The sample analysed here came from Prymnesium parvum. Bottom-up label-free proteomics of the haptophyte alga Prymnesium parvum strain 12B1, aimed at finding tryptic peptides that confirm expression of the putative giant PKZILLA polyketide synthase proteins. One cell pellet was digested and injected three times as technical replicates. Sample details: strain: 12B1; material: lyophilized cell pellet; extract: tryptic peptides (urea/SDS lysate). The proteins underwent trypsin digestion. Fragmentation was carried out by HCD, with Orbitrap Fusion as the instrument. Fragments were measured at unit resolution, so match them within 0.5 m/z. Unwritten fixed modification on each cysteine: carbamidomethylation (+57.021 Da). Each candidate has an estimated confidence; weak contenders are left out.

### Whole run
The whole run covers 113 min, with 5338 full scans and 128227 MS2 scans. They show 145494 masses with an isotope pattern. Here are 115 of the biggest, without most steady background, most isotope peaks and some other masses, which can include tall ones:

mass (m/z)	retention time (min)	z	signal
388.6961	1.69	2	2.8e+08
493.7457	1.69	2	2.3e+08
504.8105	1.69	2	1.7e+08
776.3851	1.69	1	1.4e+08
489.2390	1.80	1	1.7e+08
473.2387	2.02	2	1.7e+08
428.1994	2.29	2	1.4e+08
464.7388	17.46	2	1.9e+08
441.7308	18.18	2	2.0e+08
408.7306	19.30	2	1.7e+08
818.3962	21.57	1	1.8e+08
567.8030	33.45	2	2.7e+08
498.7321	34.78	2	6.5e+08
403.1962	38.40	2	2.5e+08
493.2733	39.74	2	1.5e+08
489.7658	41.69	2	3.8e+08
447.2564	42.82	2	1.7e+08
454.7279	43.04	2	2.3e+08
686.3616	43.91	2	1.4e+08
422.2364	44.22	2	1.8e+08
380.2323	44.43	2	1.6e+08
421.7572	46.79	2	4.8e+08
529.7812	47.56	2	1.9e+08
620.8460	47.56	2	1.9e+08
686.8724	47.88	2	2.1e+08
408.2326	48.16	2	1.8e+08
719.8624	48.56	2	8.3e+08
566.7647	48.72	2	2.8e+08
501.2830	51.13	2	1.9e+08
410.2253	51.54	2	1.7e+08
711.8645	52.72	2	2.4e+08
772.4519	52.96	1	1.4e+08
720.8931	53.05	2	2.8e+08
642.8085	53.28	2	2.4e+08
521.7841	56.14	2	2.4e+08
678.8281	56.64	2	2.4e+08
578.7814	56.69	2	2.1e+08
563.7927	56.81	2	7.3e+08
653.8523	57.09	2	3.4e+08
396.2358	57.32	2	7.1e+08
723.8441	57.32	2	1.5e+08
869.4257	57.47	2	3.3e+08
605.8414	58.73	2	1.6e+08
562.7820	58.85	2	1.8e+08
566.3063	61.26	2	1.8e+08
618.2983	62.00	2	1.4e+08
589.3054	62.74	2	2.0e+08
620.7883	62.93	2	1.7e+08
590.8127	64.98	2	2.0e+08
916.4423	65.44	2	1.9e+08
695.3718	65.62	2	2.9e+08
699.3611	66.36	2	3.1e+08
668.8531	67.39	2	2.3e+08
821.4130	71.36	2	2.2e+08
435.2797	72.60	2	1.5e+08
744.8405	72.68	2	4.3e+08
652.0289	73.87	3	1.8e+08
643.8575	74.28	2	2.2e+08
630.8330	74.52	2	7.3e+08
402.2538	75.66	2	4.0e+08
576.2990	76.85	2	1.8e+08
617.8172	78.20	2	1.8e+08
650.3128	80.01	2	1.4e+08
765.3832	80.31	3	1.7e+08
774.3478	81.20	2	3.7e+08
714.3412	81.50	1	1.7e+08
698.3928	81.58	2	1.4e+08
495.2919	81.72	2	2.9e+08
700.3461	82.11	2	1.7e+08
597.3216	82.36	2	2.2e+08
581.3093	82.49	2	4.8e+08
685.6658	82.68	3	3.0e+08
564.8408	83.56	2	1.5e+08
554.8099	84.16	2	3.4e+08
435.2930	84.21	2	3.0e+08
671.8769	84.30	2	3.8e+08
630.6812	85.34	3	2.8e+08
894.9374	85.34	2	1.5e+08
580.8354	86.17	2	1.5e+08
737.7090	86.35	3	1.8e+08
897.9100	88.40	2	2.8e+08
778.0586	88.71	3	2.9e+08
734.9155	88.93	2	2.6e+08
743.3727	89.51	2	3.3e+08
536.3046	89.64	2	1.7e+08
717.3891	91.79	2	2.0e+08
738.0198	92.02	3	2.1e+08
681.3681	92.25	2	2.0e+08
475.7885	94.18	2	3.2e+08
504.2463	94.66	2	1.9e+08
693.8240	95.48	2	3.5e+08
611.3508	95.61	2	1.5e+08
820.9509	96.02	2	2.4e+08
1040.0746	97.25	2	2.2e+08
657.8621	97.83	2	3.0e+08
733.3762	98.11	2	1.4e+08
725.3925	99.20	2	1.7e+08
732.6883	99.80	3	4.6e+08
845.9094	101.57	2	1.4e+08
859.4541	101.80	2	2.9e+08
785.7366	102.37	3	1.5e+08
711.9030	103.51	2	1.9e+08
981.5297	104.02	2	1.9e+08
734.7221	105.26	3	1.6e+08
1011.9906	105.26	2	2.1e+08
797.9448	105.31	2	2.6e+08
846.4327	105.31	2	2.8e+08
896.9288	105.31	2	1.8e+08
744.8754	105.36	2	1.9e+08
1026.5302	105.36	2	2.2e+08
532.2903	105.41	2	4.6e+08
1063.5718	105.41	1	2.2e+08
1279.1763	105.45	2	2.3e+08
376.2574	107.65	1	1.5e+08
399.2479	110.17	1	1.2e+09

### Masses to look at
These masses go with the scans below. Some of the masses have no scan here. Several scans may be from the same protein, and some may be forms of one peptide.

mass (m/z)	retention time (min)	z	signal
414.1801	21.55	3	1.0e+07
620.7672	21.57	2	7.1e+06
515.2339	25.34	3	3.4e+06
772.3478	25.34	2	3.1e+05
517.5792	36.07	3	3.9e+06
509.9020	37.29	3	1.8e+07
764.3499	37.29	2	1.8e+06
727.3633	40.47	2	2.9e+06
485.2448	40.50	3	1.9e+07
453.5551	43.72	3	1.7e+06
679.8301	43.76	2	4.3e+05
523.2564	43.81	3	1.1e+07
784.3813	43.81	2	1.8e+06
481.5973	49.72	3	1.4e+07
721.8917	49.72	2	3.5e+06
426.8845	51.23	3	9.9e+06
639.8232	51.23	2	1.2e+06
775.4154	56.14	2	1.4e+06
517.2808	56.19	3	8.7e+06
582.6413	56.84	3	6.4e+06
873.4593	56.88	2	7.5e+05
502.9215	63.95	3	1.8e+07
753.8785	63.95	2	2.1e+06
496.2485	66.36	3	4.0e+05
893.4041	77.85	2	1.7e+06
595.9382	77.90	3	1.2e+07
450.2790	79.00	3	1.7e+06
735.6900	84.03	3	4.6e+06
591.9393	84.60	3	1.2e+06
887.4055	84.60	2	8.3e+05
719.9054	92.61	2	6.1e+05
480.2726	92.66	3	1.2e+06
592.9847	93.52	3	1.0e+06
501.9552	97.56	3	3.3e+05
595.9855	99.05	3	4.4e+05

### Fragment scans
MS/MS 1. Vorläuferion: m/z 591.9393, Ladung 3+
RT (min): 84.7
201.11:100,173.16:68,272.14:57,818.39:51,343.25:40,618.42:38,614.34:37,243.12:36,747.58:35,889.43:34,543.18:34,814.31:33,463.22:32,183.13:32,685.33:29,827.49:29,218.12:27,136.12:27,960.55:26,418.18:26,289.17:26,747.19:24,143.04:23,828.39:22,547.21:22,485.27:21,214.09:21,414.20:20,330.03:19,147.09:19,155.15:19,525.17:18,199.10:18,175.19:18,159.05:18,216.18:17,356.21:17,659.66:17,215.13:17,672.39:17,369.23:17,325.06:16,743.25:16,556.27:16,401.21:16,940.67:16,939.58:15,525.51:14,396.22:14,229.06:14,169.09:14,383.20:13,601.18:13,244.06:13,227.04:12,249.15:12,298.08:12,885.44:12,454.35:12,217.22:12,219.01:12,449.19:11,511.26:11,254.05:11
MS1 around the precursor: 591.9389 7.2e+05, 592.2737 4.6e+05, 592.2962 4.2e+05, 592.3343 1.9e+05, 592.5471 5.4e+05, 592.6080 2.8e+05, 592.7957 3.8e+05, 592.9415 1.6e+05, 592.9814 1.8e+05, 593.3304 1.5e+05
Peak identities:
147.09,y1
218.12,y2
289.17,y3
418.18,y4
547.21,y5
618.42,y6
747.58,y7
818.39,y8
889.43,y9
960.55,y10
201.11,b2
272.14,b3
401.21,b4
543.18,b6
685.33,b8
885.44,b10
183.13,b2-H2O
254.05,b3-H2O
383.20,b4-H2O
525.17,b6-H2O
173.16,a2
614.34,b7 or b14²⁺
814.31,b9 or b18²⁺
Ranking:
* AEAEAAAAEAAAEAEEAAK - 99%
Source protein: Uncharacterized protein (AB1Y20_006950, A0AB34J362)

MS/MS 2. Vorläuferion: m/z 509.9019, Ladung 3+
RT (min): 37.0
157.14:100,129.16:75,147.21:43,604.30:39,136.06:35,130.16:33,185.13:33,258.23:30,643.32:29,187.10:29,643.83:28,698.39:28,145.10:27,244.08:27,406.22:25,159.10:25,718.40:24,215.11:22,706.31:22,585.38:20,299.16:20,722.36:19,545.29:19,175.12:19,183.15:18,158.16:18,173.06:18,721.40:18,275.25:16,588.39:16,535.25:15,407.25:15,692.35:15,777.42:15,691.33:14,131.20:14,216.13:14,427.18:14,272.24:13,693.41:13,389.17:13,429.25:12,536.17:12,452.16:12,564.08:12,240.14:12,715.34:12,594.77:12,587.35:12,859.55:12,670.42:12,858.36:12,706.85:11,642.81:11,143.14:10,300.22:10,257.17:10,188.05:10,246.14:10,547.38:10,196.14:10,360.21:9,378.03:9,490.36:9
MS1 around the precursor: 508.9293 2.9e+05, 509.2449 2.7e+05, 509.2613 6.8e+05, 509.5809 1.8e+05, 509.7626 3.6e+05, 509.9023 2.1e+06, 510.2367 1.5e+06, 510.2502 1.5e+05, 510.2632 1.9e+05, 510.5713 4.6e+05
Peak identities:
147.21,y1
275.25,y2
406.22,y3
535.25,y4
721.40,y5
858.36,y6
642.81,y10²⁺
157.14,b2
244.08,b3
670.42,b7
691.33,b12²⁺
257.17,y2-H2O
129.16,a2 or y1-H2O
159.10,imm(W)
Ranking:
* VGSPSNQHWEMQK - 99%
Source protein: PseI/NeuA/B-like domain-containing protein (AB1Y20_020291, A0AB34JWN8)

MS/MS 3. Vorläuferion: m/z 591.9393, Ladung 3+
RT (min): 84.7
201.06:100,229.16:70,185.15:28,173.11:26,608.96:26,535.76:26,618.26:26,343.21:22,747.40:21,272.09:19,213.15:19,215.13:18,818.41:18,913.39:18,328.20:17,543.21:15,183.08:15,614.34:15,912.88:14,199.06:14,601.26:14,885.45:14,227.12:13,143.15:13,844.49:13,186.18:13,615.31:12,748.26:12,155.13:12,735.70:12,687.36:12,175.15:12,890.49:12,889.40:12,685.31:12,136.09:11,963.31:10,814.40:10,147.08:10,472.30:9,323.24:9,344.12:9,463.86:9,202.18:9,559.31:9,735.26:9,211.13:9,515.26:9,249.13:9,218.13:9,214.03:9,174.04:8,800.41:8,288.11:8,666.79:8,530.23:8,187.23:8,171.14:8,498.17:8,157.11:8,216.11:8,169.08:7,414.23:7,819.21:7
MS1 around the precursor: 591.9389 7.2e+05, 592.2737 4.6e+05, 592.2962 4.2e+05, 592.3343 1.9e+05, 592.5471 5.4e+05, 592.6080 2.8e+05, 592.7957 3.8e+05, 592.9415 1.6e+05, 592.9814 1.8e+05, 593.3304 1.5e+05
Same precursor as scan 1 and at about the same time. Recurring here: scan 1's b8, b10, y1, y2, y6, y7, y8 and y9.
Peak identities:
147.08,y1
218.13,y2
618.26,y6
747.40,y7
818.41,y8
889.40,y9
687.36,y15²⁺
201.06,b2
272.09,b3
472.30,b5
543.21,b6
685.31,b8
885.45,b10
530.23,y5-NH3
601.26,y6-NH3
800.41,y8-H2O
183.08,b2-H2O
173.11,a2
515.26,a6
614.34,b7 or b14²⁺
814.40,b9 or b18²⁺
748.26,y7 13C
819.21,y8 13C
Ranking:
* AEAEAAAAEAAAEAEEAAK - 99%
Source protein: Uncharacterized protein (AB1Y20_006950, A0AB34J362)

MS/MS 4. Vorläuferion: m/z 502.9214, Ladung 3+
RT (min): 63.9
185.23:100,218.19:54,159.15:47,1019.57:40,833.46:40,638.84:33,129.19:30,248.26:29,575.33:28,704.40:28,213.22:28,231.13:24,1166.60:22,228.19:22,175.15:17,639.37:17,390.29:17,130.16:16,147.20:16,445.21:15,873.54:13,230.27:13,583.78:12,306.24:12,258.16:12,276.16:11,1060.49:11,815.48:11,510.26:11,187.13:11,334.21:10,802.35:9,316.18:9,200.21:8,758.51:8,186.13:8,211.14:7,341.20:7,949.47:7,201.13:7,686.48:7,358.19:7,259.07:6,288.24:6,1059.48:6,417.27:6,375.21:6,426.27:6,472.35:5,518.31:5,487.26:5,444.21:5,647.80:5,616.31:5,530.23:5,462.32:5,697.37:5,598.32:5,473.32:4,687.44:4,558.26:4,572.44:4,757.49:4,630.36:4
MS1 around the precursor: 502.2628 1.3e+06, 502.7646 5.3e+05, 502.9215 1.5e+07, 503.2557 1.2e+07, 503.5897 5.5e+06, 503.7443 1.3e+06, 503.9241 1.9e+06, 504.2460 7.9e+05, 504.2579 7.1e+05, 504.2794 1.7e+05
Peak identities:
147.20,y1
218.19,y2
390.29,y4
518.31,y5
575.33,y6
288.24,y6²⁺
704.40,y7
833.46,y8
417.27,y8²⁺
1019.57,y9
510.26,y9²⁺
1166.60,y10
583.78,y10²⁺
647.80,y11²⁺
697.37,y12²⁺
213.22,b2
341.20,b3
129.19,y1-H2O
200.21,y2-H2O
316.18,y3-NH3
686.48,y7-H2O
815.48,y8-H2O
638.84,y11-H2O²⁺
185.23,a2
159.15,imm(W)
Ranking:
* IVQFWEEGKGDAK - 99%
Source protein: PseI/NeuA/B-like domain-containing protein (AB1Y20_020291, A0AB34JWN8)

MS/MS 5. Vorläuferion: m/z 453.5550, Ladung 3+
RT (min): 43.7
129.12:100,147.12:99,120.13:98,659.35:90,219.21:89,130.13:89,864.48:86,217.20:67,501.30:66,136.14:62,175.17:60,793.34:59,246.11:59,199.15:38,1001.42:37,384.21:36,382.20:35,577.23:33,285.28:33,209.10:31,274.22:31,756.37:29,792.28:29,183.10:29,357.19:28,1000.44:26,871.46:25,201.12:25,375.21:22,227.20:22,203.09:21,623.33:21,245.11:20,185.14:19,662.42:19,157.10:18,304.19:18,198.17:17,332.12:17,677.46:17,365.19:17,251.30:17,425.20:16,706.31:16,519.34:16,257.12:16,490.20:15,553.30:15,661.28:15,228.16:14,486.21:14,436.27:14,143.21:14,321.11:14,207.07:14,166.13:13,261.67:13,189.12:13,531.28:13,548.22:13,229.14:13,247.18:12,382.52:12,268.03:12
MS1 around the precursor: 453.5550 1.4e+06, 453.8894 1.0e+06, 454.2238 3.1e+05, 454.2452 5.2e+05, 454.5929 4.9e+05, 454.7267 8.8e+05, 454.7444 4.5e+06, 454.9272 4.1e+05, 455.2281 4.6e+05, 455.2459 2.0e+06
Peak identities:
147.12,y1
246.11,y2
375.21,y3
490.20,y4
577.23,y5
706.31,y6
793.34,y7
864.48,y8
1001.42,y9
501.30,y9²⁺
623.33,y11²⁺
129.12,y1-H2O
357.19,y3-H2O
183.10,a2
548.22,b10-H2O²⁺ or b5-H2O
120.13,imm(F)
Ranking:
* LPFHASESDEVK - 99%
Source protein: Protein kinase domain-containing protein (AB1Y20_020725, A0AB34JY93)

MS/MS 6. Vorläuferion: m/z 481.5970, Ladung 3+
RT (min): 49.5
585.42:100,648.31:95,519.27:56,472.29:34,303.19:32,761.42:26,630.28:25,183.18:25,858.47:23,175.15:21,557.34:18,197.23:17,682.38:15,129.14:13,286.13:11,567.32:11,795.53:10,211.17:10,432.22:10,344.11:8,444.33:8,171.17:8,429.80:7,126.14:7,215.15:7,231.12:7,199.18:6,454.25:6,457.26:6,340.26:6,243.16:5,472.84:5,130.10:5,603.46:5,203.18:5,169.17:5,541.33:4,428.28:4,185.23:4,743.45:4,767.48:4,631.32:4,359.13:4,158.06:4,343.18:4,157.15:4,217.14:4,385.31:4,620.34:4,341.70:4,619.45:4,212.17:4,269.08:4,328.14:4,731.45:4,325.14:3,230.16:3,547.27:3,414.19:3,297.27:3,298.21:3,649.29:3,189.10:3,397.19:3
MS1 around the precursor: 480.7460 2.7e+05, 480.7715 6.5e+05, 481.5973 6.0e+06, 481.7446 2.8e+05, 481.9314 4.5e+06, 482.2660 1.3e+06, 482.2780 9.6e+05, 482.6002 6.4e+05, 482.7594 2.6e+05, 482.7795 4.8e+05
Peak identities:
175.15,y1
303.19,y2
432.22,y3
519.27,y4
648.31,y5
761.42,y6
858.47,y7
429.80,y7²⁺
230.16,b2
359.13,b3
472.29,b4
585.42,b5
682.38,b6
341.70,b6²⁺
795.53,b7
157.15,y1-H2O
158.06,y1-NH3
286.13,y2-NH3
414.19,y3-H2O
630.28,y5-H2O
567.32,b5-H2O
444.33,a4
557.34,a5
649.29,y5 13C
Ranking:
* KTEILPIESEQR - 99%
Source protein: PseI/NeuA/B-like domain-containing protein (AB1Y20_020291, A0AB34JWN8)

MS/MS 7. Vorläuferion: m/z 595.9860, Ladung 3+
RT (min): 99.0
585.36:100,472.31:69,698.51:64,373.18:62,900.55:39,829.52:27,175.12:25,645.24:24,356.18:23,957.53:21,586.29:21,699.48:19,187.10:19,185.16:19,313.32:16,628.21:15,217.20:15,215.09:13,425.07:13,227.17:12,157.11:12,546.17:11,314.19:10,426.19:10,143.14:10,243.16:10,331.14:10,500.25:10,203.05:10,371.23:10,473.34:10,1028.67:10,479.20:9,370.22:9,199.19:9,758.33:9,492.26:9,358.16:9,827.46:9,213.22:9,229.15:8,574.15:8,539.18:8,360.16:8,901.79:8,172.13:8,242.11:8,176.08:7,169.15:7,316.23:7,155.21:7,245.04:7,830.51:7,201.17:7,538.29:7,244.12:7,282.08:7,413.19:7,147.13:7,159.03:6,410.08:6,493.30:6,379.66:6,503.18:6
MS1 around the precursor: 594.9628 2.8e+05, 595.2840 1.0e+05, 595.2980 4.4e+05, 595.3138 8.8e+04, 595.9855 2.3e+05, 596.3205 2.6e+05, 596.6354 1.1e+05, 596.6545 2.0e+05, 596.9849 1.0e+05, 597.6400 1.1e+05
Peak identities:
175.12,y1
373.18,y3
472.31,y4
585.36,y5
698.51,y6
829.52,y7
900.55,y8
1028.67,y9
215.09,b2
503.18,b5
574.15,b6
645.24,b7
758.33,b8
379.66,b8²⁺
957.53,b10
479.20,b10²⁺
157.11,y1-H2O
356.18,y3-NH3
187.10,a2 or y3²⁺
473.34,y4 13C
586.29,y5 13C
830.51,y7 13C
Ranking:
* VDSSNAAIQAMILVPTR - 99%
Source protein: RNA helicase (AB1Y20_017100, A0AB34IBQ4)

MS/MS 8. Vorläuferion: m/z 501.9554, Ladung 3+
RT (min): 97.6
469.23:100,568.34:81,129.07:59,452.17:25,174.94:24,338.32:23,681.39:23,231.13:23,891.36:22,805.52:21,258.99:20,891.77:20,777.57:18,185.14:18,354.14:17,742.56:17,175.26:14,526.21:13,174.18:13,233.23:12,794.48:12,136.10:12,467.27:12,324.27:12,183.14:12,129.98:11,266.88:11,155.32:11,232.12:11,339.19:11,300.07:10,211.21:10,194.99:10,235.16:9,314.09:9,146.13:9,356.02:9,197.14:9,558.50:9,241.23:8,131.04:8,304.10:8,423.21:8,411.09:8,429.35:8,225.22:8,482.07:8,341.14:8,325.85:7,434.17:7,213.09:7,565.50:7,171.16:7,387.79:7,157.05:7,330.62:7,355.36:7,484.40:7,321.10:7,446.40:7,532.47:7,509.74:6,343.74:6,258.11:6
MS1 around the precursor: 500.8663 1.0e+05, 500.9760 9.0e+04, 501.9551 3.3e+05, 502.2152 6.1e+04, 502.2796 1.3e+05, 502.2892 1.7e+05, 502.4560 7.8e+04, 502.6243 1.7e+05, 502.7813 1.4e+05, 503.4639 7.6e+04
Peak identities:
174.94,y1
338.32,y2
469.23,y3
235.16,y3²⁺
568.34,y4
681.39,y5
794.48,y6
891.36,y7
446.40,y7²⁺
258.99,b2
356.02,b6²⁺
157.05,y1-H2O
321.10,y2-NH3
452.17,y3-NH3
354.14,b3-H2O
467.27,b4-H2O
805.52,b7-H2O
231.13,a2
136.10,imm(Y)
Ranking:
* EELLKPLLVMYR - 99%
Source protein: phosphoenolpyruvate carboxylase (AB1Y20_013305, A0AB34IN59)

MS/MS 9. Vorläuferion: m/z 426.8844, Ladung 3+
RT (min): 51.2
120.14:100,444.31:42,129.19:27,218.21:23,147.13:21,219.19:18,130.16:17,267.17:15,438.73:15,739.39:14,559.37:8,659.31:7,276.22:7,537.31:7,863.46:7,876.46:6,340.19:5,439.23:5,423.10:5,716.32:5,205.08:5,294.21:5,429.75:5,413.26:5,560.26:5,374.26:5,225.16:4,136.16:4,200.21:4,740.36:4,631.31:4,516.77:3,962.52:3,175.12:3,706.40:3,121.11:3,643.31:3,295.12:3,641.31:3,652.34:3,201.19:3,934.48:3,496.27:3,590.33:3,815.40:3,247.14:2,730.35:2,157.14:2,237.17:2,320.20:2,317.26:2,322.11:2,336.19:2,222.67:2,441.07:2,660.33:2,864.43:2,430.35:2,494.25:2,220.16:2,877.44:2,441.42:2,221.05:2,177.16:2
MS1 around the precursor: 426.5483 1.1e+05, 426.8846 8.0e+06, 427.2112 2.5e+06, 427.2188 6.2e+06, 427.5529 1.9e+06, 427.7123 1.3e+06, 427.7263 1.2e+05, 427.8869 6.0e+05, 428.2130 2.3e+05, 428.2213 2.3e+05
Peak identities:
147.13,y1
218.21,y2
317.26,y3
374.26,y4
537.31,y5
652.34,y6
739.39,y7
876.46,y8
438.73,y8²⁺
516.77,y10²⁺
590.33,y11²⁺
247.14,b2
962.52,b9
129.19,y1-H2O
200.21,y2-H2O
444.31,b8-H2O²⁺
276.22,a3
120.14,imm(F)
136.16,imm(Y)
740.36,y7 13C
877.44,y8 13C
Ranking:
* VFGVHSDYGVAK - 99%
Source protein: phosphoenolpyruvate carboxylase (AB1Y20_013305, A0AB34IN59)

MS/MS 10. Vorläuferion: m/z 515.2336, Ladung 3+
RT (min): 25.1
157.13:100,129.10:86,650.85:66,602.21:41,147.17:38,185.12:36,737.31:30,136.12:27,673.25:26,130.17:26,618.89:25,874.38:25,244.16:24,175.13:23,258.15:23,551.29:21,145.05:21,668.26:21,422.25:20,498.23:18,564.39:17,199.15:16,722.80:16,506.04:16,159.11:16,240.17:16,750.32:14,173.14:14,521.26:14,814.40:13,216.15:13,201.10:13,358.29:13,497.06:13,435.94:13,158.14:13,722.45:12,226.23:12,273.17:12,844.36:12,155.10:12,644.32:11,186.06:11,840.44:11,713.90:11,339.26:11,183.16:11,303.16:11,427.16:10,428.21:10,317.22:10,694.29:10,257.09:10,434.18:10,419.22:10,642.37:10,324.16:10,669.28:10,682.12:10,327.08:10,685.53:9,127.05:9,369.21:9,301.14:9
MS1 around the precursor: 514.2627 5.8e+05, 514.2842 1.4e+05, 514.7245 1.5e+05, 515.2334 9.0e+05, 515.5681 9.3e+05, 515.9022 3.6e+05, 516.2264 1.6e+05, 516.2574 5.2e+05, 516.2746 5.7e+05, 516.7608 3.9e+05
Relative to scan 2, this peptide measures about 16.00 Da heavier. Recurring here: that scan's b2, b3 and y1. Shifted by that mass, divided by the ion's charge: that scan's y3 to 422.25, y4 to 551.29, y5 to 737.31, y6 to 874.38, y10²⁺ to 650.85.
Peak identities:
147.17,y1
422.25,y3
551.29,y4
737.31,y5
874.38,y6
602.21,y9²⁺
650.85,y10²⁺
694.29,y11²⁺
722.80,y12²⁺
157.13,b2
244.16,b3
258.15,y2-NH3
216.15,a3
129.10,a2 or y1-H2O
159.11,imm(W)
Ranking:
* VGSPSNQHWEM[Oxidation]QK - 99%
Source protein: PseI/NeuA/B-like domain-containing protein (AB1Y20_020291, A0AB34JWN8)

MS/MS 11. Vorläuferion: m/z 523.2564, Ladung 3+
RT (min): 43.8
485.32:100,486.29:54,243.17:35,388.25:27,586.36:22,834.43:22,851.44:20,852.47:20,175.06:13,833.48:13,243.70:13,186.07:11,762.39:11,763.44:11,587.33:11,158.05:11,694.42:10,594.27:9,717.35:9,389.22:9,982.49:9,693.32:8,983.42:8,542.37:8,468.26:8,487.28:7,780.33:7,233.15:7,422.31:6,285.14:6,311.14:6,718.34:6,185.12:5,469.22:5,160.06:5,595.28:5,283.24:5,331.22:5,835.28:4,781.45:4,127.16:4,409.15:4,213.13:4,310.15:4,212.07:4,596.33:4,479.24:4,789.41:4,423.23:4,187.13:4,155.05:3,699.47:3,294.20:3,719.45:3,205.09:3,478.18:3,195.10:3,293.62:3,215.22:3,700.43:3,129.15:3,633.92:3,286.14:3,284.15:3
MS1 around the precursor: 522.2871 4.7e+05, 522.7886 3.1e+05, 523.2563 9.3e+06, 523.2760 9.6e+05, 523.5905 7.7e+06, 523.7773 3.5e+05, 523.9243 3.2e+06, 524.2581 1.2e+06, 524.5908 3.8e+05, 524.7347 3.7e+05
Peak identities:
175.06,y1
331.22,y3
388.25,y4
485.32,y5
243.17,y5²⁺
586.36,y6
717.35,y7
186.07,b2
285.14,b3
422.31,b4
479.24,b5
594.27,b6
693.32,b7
780.33,b8
851.44,b9
982.49,b10
542.37,b11²⁺
468.26,y5-NH3
699.47,y7-H2O
762.39,b8-H2O
833.48,b9-H2O
834.43,b9-NH3
158.05,a2 or y1-NH3
389.22,y4 13C
587.33,y6 13C
781.45,b8 13C
835.28,b9-NH3 13C
Ranking:
* NAVHGDVSAMTPGGVR - 99%
Source protein: Serine hydroxymethyltransferase (AB1Y20_004229, A0AB34J648)

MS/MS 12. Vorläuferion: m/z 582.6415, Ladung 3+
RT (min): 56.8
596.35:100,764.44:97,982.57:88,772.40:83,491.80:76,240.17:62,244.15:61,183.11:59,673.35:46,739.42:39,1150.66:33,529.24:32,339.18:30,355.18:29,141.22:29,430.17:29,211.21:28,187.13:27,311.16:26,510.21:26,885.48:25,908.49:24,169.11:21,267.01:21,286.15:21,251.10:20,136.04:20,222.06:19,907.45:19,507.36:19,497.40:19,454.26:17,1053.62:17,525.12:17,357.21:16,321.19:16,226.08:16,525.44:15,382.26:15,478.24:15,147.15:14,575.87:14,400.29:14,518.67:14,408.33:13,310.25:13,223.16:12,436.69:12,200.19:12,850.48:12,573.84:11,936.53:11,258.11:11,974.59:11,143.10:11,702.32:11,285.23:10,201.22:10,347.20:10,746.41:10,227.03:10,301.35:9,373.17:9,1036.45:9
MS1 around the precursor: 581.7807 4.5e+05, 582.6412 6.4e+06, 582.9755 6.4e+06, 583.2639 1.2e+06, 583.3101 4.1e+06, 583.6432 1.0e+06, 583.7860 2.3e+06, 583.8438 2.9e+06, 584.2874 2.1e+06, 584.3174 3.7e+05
Peak identities:
147.15,y1
244.15,y2
373.17,y3
187.13,y3²⁺
510.21,y4
673.35,y5
772.40,y6
885.48,y7
982.57,y8
491.80,y8²⁺
1053.62,y9
1150.66,y10
575.87,y10²⁺
240.17,b2
339.18,b3
454.26,b4
596.35,b6
347.20,b7²⁺
764.44,b8
974.59,b10
355.18,y3-H2O
321.19,b3-H2O
507.36,b5-H2O
746.41,b8-H2O
311.16,a3
136.04,imm(Y)
Ranking:
* [Gln->pyro-Glu]-QKVDAAPAPIVYHEPK - 99%
Source protein: PseI/NeuA/B-like domain-containing protein (AB1Y20_020291, A0AB34JWN8)

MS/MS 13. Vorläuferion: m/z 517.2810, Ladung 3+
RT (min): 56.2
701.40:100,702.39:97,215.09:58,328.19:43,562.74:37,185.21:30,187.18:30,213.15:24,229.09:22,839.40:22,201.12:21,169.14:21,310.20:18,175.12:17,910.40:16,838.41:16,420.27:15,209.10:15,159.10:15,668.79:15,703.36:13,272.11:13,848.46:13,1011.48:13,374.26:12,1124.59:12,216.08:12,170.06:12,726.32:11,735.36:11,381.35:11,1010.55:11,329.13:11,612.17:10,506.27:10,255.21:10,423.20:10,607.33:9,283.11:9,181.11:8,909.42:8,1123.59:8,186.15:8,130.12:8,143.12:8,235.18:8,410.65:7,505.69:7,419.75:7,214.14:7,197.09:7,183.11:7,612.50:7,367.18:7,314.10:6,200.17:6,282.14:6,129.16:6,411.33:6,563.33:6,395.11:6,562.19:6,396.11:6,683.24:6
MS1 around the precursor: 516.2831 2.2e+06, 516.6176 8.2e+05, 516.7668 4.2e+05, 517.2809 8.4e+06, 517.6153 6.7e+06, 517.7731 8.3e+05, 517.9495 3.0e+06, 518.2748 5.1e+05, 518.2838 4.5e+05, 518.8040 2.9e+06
Peak identities:
175.12,y1
374.26,y3
701.40,y6
838.41,y7
419.75,y7²⁺
909.42,y8
1010.55,y9
505.69,y9²⁺
1123.59,y10
562.74,y10²⁺
612.17,y11²⁺
668.79,y12²⁺
726.32,y13²⁺
215.09,b2
328.19,b3
197.09,b2-H2O
310.20,b3-H2O
187.18,a2
Ranking:
* VDLVLTAHPTEAQR - 99%
Source protein: phosphoenolpyruvate carboxylase (AB1Y20_013305, A0AB34IN59)

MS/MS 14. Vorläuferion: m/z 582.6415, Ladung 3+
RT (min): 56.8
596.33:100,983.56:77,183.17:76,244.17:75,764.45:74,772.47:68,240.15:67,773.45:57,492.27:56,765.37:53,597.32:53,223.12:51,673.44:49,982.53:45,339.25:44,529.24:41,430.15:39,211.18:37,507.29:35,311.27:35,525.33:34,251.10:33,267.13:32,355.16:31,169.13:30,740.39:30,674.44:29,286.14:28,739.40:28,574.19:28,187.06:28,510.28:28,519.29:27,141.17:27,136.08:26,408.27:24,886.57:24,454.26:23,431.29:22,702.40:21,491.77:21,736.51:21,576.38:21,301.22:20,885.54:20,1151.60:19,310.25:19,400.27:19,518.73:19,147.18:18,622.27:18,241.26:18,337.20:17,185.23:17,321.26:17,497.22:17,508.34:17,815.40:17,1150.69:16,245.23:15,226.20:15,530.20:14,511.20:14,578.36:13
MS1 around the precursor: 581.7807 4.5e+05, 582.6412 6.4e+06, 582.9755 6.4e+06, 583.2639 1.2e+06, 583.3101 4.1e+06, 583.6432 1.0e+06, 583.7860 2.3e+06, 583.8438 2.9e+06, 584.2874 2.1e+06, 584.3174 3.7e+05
The same precursor as scan 12 and at about the same time. Recurring here: scan 12's y2, y4, y5, y6, y7, y8, y8²⁺ and y10.
Peak identities:
147.18,y1
244.17,y2
510.28,y4
673.44,y5
337.20,y5²⁺
772.47,y6
885.54,y7
982.53,y8
491.77,y8²⁺
1150.69,y10
408.27,y11³⁺
240.15,b2
339.25,b3
454.26,b4
525.33,b5
596.33,b6
764.45,b8
226.20,y2-H2O
223.12,b2-NH3
321.26,b3-H2O
507.29,b5-H2O
578.36,b6-H2O
311.27,a3
136.08,imm(Y)
597.32,b6 13C
Ranking:
* [Gln->pyro-Glu]-QKVDAAPAPIVYHEPK - 99%
Source protein: PseI/NeuA/B-like domain-containing protein (AB1Y20_020291, A0AB34JWN8)

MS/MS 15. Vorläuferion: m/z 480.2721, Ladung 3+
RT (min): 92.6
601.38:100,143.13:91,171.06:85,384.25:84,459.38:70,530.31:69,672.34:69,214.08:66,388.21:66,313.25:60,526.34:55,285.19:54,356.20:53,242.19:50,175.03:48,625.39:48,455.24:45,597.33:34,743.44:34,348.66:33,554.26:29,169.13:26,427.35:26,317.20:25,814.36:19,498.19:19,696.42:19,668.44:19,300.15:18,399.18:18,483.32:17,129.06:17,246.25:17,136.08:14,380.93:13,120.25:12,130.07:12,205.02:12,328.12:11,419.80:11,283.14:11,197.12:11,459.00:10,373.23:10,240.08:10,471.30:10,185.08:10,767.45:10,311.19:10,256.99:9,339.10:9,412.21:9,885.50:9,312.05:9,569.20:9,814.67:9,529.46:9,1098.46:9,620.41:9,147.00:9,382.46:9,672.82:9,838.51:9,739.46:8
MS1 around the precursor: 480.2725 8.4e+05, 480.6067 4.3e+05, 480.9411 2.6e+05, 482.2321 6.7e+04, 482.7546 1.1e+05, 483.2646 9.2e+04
Peak identities:
175.03,y1
246.25,y2
317.20,y3
388.21,y4
459.38,y5
530.31,y6
601.38,y7
672.34,y8
743.44,y9
814.36,y10
885.50,y11
1098.46,y14
171.06,b2
242.19,b3
412.21,b5
483.32,b6
554.26,b7
625.39,b8
696.42,b9
348.66,b9²⁺
767.45,b10
384.25,b10²⁺
838.51,b11
419.80,b11²⁺
455.24,b12²⁺
526.34,b14²⁺
597.33,b16²⁺
300.15,y3-NH3
143.13,a2
214.08,a3
313.25,a4 or b8²⁺
Ranking:
* VAAVAAAAAAAAAAAAAR - 99%
Source protein: PH domain-containing protein (AB1Y20_010556, A0AB34IPL7)

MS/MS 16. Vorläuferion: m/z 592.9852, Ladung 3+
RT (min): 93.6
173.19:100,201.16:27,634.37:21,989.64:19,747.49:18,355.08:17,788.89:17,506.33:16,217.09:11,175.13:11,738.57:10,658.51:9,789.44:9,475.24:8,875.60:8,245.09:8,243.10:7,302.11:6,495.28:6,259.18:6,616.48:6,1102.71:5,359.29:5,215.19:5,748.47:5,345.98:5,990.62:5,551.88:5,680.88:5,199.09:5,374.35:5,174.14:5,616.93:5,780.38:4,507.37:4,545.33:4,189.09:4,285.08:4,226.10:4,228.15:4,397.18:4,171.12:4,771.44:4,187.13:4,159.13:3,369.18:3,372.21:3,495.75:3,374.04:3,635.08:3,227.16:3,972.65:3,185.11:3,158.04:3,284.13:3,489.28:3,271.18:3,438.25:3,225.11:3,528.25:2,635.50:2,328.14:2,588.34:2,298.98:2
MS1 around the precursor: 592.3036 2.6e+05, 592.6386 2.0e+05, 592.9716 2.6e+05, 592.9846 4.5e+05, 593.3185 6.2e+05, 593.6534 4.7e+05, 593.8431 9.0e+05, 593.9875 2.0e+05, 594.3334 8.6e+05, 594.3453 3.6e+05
Peak identities:
175.13,y1
359.29,y3
506.33,y4
634.37,y5
747.49,y6
875.60,y7
989.64,y8
1102.71,y9
551.88,y9²⁺
680.88,y11²⁺
738.57,y12²⁺
788.89,y13²⁺
201.16,b2
302.11,b3
271.18,y2-NH3
489.28,y4-NH3
528.25,b5-H2O
173.19,a2
507.37,y4 13C
748.47,y6 13C
990.62,y8 13C
Ranking:
* SLTDEEINKLQFALR - 99%
Source protein: phenylalanine--tRNA ligase (AB1Y20_018735, A0AB34JSA5)

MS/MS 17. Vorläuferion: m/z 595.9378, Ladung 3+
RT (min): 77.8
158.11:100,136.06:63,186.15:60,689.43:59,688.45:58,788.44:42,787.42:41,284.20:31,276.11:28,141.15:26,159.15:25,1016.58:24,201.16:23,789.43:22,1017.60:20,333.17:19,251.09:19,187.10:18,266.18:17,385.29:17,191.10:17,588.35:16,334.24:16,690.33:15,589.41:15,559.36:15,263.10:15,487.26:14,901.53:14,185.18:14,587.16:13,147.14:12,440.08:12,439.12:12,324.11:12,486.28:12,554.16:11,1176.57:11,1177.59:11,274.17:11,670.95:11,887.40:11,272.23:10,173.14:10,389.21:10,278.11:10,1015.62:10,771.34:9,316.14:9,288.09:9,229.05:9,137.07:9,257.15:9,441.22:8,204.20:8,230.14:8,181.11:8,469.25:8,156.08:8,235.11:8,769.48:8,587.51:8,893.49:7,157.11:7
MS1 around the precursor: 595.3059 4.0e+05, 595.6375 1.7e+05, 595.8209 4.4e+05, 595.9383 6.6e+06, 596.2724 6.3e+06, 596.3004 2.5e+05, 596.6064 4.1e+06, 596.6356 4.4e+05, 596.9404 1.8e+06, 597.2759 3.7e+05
Peak identities:
147.14,y1
284.20,y2
385.29,y3
486.28,y4
587.51,y5
688.45,y6
787.42,y7
1015.62,y9
588.35,y10²⁺
186.15,b2
333.17,b3
771.34,b6
266.18,y2-H2O
469.25,y4-NH3
769.48,y7-H2O
316.14,b3-NH3
158.11,a2
136.06,imm(Y)
Ranking:
* NAFDYCDIVTTTTHK - 99%
Source protein: Serine hydroxymethyltransferase (AB1Y20_004229, A0AB34J648)

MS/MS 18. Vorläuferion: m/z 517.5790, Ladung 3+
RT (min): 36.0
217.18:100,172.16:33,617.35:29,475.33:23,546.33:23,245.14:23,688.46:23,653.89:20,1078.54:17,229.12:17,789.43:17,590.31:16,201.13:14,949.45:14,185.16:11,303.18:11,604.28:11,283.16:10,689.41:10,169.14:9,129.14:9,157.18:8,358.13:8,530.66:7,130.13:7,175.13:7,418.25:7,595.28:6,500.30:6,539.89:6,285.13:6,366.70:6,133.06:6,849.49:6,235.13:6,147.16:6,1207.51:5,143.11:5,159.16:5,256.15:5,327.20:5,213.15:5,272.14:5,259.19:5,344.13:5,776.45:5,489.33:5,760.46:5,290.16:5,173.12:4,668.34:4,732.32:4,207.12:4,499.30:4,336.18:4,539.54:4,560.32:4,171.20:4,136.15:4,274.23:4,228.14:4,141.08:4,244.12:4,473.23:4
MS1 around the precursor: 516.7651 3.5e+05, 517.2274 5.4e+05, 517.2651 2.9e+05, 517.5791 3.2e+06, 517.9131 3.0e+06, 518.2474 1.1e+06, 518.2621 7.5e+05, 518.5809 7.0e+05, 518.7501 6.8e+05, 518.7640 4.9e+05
Peak identities:
147.16,y1
303.18,y2
418.25,y3
475.33,y4
546.33,y5
617.35,y6
688.46,y7
789.43,y8
949.45,y9
1078.54,y10
539.89,y10²⁺
1207.51,y11
604.28,y11²⁺
653.89,y12²⁺
245.14,b2
344.13,b3
473.23,b4
129.14,y1-H2O
217.18,a2
689.41,y7 13C
Ranking:
* MIVEECTAAAGDRK - 99%
Source protein: phosphoenolpyruvate carboxylase (AB1Y20_013305, A0AB34IN59)

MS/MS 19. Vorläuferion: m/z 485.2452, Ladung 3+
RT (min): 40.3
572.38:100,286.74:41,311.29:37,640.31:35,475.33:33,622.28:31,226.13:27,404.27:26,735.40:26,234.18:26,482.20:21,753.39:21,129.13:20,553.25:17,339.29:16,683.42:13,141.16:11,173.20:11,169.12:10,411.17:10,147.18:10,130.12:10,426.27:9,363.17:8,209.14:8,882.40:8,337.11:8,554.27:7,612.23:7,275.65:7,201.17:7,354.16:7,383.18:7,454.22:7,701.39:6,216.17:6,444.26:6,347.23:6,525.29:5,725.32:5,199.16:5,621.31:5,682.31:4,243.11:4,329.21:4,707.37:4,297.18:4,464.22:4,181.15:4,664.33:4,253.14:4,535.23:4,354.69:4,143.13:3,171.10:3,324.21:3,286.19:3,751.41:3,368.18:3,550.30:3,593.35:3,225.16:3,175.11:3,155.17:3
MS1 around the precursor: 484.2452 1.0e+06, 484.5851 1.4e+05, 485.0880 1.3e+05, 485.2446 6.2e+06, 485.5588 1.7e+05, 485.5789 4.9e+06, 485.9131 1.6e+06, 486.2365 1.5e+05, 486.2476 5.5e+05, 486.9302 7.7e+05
Peak identities:
147.18,y1
234.18,y2
347.23,y3
404.27,y4
475.33,y5
572.38,y6
286.74,y6²⁺
701.39,y7
411.17,b4
482.20,b5
553.25,b6
640.31,b7
753.39,b8
882.40,b9
129.13,y1-H2O
216.17,y2-H2O
329.21,y3-H2O
683.42,y7-H2O
141.16,b2-H2O
464.22,b5-H2O
535.23,b6-H2O
622.28,b7-H2O
735.40,b8-H2O
Ranking:
* GTDHAASLEPAGLSK - 99%
Source protein: PseI/NeuA/B-like domain-containing protein (AB1Y20_020291, A0AB34JWN8)

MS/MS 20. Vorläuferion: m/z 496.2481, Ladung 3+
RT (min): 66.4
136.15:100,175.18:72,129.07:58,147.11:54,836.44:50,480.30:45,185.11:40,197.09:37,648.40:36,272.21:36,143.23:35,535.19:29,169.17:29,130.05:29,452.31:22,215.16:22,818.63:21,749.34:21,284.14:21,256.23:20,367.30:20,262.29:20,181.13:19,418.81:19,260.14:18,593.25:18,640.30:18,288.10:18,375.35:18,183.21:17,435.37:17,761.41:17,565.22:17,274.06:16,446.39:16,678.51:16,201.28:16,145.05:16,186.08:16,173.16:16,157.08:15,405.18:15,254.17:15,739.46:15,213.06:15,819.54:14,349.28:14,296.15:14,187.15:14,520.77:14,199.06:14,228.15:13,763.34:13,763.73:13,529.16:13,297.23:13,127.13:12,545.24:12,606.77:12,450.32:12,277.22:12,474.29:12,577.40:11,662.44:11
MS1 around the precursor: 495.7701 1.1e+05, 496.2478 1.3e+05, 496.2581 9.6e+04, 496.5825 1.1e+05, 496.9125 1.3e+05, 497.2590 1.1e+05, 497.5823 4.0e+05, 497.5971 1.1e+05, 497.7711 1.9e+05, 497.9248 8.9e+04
Peak identities:
147.11,y1
262.29,y2
593.25,y5
254.17,b2
367.30,b3
480.30,b4
577.40,b5
648.40,b6
452.31,a4
129.07,a1 or y1-H2O
349.28,b3-H2O or y3
Ranking:
* RPLLPADMPM[Oxidation]SDK - 98%
Source protein: phosphoenolpyruvate carboxylase (AB1Y20_013305, A0AB34IN59)

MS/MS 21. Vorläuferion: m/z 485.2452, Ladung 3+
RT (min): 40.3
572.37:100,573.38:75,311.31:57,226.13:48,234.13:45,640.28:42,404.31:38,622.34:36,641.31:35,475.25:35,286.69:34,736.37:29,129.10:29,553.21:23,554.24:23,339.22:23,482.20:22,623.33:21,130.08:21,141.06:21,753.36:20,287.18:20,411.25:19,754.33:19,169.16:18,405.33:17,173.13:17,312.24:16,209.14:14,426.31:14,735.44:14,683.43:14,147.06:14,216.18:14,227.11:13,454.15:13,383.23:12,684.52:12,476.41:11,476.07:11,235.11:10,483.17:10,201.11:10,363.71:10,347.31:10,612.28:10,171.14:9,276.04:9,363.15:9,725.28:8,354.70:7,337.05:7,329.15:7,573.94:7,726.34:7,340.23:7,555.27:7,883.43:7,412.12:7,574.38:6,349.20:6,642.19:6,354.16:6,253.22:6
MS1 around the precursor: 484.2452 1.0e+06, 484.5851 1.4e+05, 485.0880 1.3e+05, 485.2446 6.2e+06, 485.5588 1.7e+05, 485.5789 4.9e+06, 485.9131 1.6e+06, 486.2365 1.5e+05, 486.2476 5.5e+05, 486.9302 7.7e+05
Same precursor as scan 19 and at about the same time. Shared peaks include that scan's b8, y1, y2, y3, y4, y5, y6 and y6²⁺.
Peak identities:
147.06,y1
234.13,y2
347.31,y3
404.31,y4
475.25,y5
572.37,y6
286.69,y6²⁺
411.25,b4
482.20,b5
553.21,b6
640.28,b7
753.36,b8
129.10,y1-H2O
216.18,y2-H2O
329.15,y3-H2O
683.43,y7-H2O
883.43,y9-H2O
141.06,b2-H2O
412.12,b4 13C
476.07,y5 13C
Ranking:
* GTDHAASLEPAGLSK - 99%
Source protein: PseI/NeuA/B-like domain-containing protein (AB1Y20_020291, A0AB34JWN8)

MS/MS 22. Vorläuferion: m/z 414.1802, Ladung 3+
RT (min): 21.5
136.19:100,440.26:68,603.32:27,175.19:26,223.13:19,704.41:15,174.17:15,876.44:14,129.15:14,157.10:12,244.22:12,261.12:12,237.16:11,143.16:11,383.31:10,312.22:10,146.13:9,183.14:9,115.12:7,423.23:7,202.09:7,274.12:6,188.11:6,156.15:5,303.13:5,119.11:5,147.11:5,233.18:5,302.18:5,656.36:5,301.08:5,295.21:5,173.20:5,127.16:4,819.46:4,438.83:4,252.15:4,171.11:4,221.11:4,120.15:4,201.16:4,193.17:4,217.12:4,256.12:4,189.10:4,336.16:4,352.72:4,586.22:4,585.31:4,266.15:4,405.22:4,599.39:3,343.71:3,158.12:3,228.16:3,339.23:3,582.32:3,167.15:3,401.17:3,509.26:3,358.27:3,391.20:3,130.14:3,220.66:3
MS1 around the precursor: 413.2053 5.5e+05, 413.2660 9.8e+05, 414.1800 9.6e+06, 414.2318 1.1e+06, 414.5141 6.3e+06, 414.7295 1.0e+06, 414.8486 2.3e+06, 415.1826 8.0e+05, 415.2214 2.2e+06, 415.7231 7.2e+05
Peak identities:
175.19,y1
312.22,y2
383.31,y3
440.26,y4
603.32,y5
302.18,y5²⁺
704.41,y6
352.72,y6²⁺
819.46,y7
876.44,y8
438.83,y8²⁺
202.09,b2
157.10,y1-H2O
295.21,y2-NH3
423.23,y4-NH3
405.22,b4-NH3
174.17,a2
183.14,b3²⁺ or y3-H2O²⁺
136.19,imm(Y)
Ranking:
* NSYGDTYGAHR - 99%
Source protein: PseI/NeuA/B-like domain-containing protein (AB1Y20_020291, A0AB34JWN8)

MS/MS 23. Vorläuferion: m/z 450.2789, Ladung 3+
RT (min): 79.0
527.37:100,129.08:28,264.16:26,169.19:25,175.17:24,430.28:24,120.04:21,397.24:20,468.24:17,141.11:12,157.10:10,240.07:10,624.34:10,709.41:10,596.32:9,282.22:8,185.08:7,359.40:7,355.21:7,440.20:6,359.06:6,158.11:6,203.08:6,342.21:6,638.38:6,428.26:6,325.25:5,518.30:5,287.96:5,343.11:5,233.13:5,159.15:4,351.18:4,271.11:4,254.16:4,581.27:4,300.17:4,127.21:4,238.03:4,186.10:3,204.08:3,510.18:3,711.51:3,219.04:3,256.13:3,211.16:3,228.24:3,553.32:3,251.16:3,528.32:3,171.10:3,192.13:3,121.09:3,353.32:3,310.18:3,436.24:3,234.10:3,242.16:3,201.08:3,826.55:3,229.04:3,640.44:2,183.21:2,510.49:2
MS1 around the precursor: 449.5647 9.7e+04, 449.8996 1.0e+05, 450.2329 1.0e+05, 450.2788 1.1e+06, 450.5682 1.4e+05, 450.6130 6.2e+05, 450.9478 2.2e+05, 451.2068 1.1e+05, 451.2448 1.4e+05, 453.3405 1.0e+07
Peak identities:
175.17,y1
430.28,y4
527.37,y5
264.16,y5²⁺
640.44,y6
711.51,y7
826.55,y8
242.16,b2
638.38,b6
709.41,b7
355.21,b7²⁺
157.10,y1-H2O
342.21,y3-NH3
528.32,y5 13C
Ranking:
* LKPAIDALPAALR - 99%
Source protein: PH domain-containing protein (AB1Y20_010556, A0AB34IPL7)

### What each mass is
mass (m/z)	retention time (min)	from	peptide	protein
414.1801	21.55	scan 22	NSYGDTYGAHR	PseI/NeuA/B-like domain-containing protein (A0AB34JWN8)
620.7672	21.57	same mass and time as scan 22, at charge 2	NSYGDTYGAHR	PseI/NeuA/B-like domain-containing protein (A0AB34JWN8)
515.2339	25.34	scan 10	VGSPSNQHWEM[Oxidation]QK	PseI/NeuA/B-like domain-containing protein (A0AB34JWN8)
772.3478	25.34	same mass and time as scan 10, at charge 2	VGSPSNQHWEM[Oxidation]QK	PseI/NeuA/B-like domain-containing protein (A0AB34JWN8)
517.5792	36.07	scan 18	MIVEECTAAAGDRK	phosphoenolpyruvate carboxylase (A0AB34IN59)
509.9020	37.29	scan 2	VGSPSNQHWEMQK	PseI/NeuA/B-like domain-containing protein (A0AB34JWN8)
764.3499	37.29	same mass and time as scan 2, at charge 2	VGSPSNQHWEMQK	PseI/NeuA/B-like domain-containing protein (A0AB34JWN8)
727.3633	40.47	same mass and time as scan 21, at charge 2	GTDHAASLEPAGLSK	PseI/NeuA/B-like domain-containing protein (A0AB34JWN8)
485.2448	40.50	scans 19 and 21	GTDHAASLEPAGLSK	PseI/NeuA/B-like domain-containing protein (A0AB34JWN8)
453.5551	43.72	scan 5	LPFHASESDEVK	Protein kinase domain-containing protein (A0AB34JY93)
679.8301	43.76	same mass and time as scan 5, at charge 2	LPFHASESDEVK	Protein kinase domain-containing protein (A0AB34JY93)
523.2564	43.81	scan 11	NAVHGDVSAMTPGGVR	Serine hydroxymethyltransferase (A0AB34J648)
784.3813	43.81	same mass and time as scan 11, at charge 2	NAVHGDVSAMTPGGVR	Serine hydroxymethyltransferase (A0AB34J648)
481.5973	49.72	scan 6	KTEILPIESEQR	PseI/NeuA/B-like domain-containing protein (A0AB34JWN8)
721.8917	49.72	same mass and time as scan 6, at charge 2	KTEILPIESEQR	PseI/NeuA/B-like domain-containing protein (A0AB34JWN8)
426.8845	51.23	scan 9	VFGVHSDYGVAK	phosphoenolpyruvate carboxylase (A0AB34IN59)
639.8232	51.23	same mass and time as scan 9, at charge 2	VFGVHSDYGVAK	phosphoenolpyruvate carboxylase (A0AB34IN59)
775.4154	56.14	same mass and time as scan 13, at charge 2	VDLVLTAHPTEAQR	phosphoenolpyruvate carboxylase (A0AB34IN59)
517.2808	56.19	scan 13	VDLVLTAHPTEAQR	phosphoenolpyruvate carboxylase (A0AB34IN59)
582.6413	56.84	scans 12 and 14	[Gln->pyro-Glu]-QKVDAAPAPIVYHEPK	PseI/NeuA/B-like domain-containing protein (A0AB34JWN8)
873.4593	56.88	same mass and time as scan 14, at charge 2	[Gln->pyro-Glu]-QKVDAAPAPIVYHEPK	PseI/NeuA/B-like domain-containing protein (A0AB34JWN8)
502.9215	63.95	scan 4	IVQFWEEGKGDAK	PseI/NeuA/B-like domain-containing protein (A0AB34JWN8)
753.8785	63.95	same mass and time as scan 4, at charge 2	IVQFWEEGKGDAK	PseI/NeuA/B-like domain-containing protein (A0AB34JWN8)
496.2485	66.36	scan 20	RPLLPADMPM[Oxidation]SDK	phosphoenolpyruvate carboxylase (A0AB34IN59)
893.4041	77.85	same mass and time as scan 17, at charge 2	NAFDYCDIVTTTTHK	Serine hydroxymethyltransferase (A0AB34J648)
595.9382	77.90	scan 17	NAFDYCDIVTTTTHK	Serine hydroxymethyltransferase (A0AB34J648)
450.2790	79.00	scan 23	LKPAIDALPAALR	PH domain-containing protein (A0AB34IPL7)
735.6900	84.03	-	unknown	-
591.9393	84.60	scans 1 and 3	AEAEAAAAEAAAEAEEAAK	Uncharacterized protein (A0AB34J362)
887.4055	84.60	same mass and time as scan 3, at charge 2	AEAEAAAAEAAAEAEEAAK	Uncharacterized protein (A0AB34J362)
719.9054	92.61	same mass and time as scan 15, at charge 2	VAAVAAAAAAAAAAAAAR	PH domain-containing protein (A0AB34IPL7)
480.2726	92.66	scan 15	VAAVAAAAAAAAAAAAAR	PH domain-containing protein (A0AB34IPL7)
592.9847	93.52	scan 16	SLTDEEINKLQFALR	phenylalanine--tRNA ligase (A0AB34JSA5)
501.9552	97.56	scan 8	EELLKPLLVMYR	phosphoenolpyruvate carboxylase (A0AB34IN59)
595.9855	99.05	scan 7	VDSSNAAIQAMILVPTR	RNA helicase (A0AB34IBQ4)

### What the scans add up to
- Scans 2, 4, 6, 10, 12, 14, 19, 21 and 22: 6 peptides of PseI/NeuA/B-like domain-containing protein (AB1Y20_020291, A0AB34JWN8). These scans cover residues 6-21, 77-87, 134-146, 171-183, 256-270 and 286-297 of its 312 residues.
- Scans 8, 9, 13, 18 and 20: 5 peptides of phosphoenolpyruvate carboxylase (AB1Y20_013305, A0AB34IN59). These scans cover residues 151-164, 324-337, 344-355, 409-420 and 497-509 of its 947 residues.
- Scans 11 and 17: 2 peptides of Serine hydroxymethyltransferase (AB1Y20_004229, A0AB34J648). These scans cover residues 249-263 and 387-402 of its 478 residues.
- Scans 15 and 23: 2 peptides of PH domain-containing protein (AB1Y20_010556, A0AB34IPL7). These scans cover residues 172-184 and 451-468 of its 695 residues.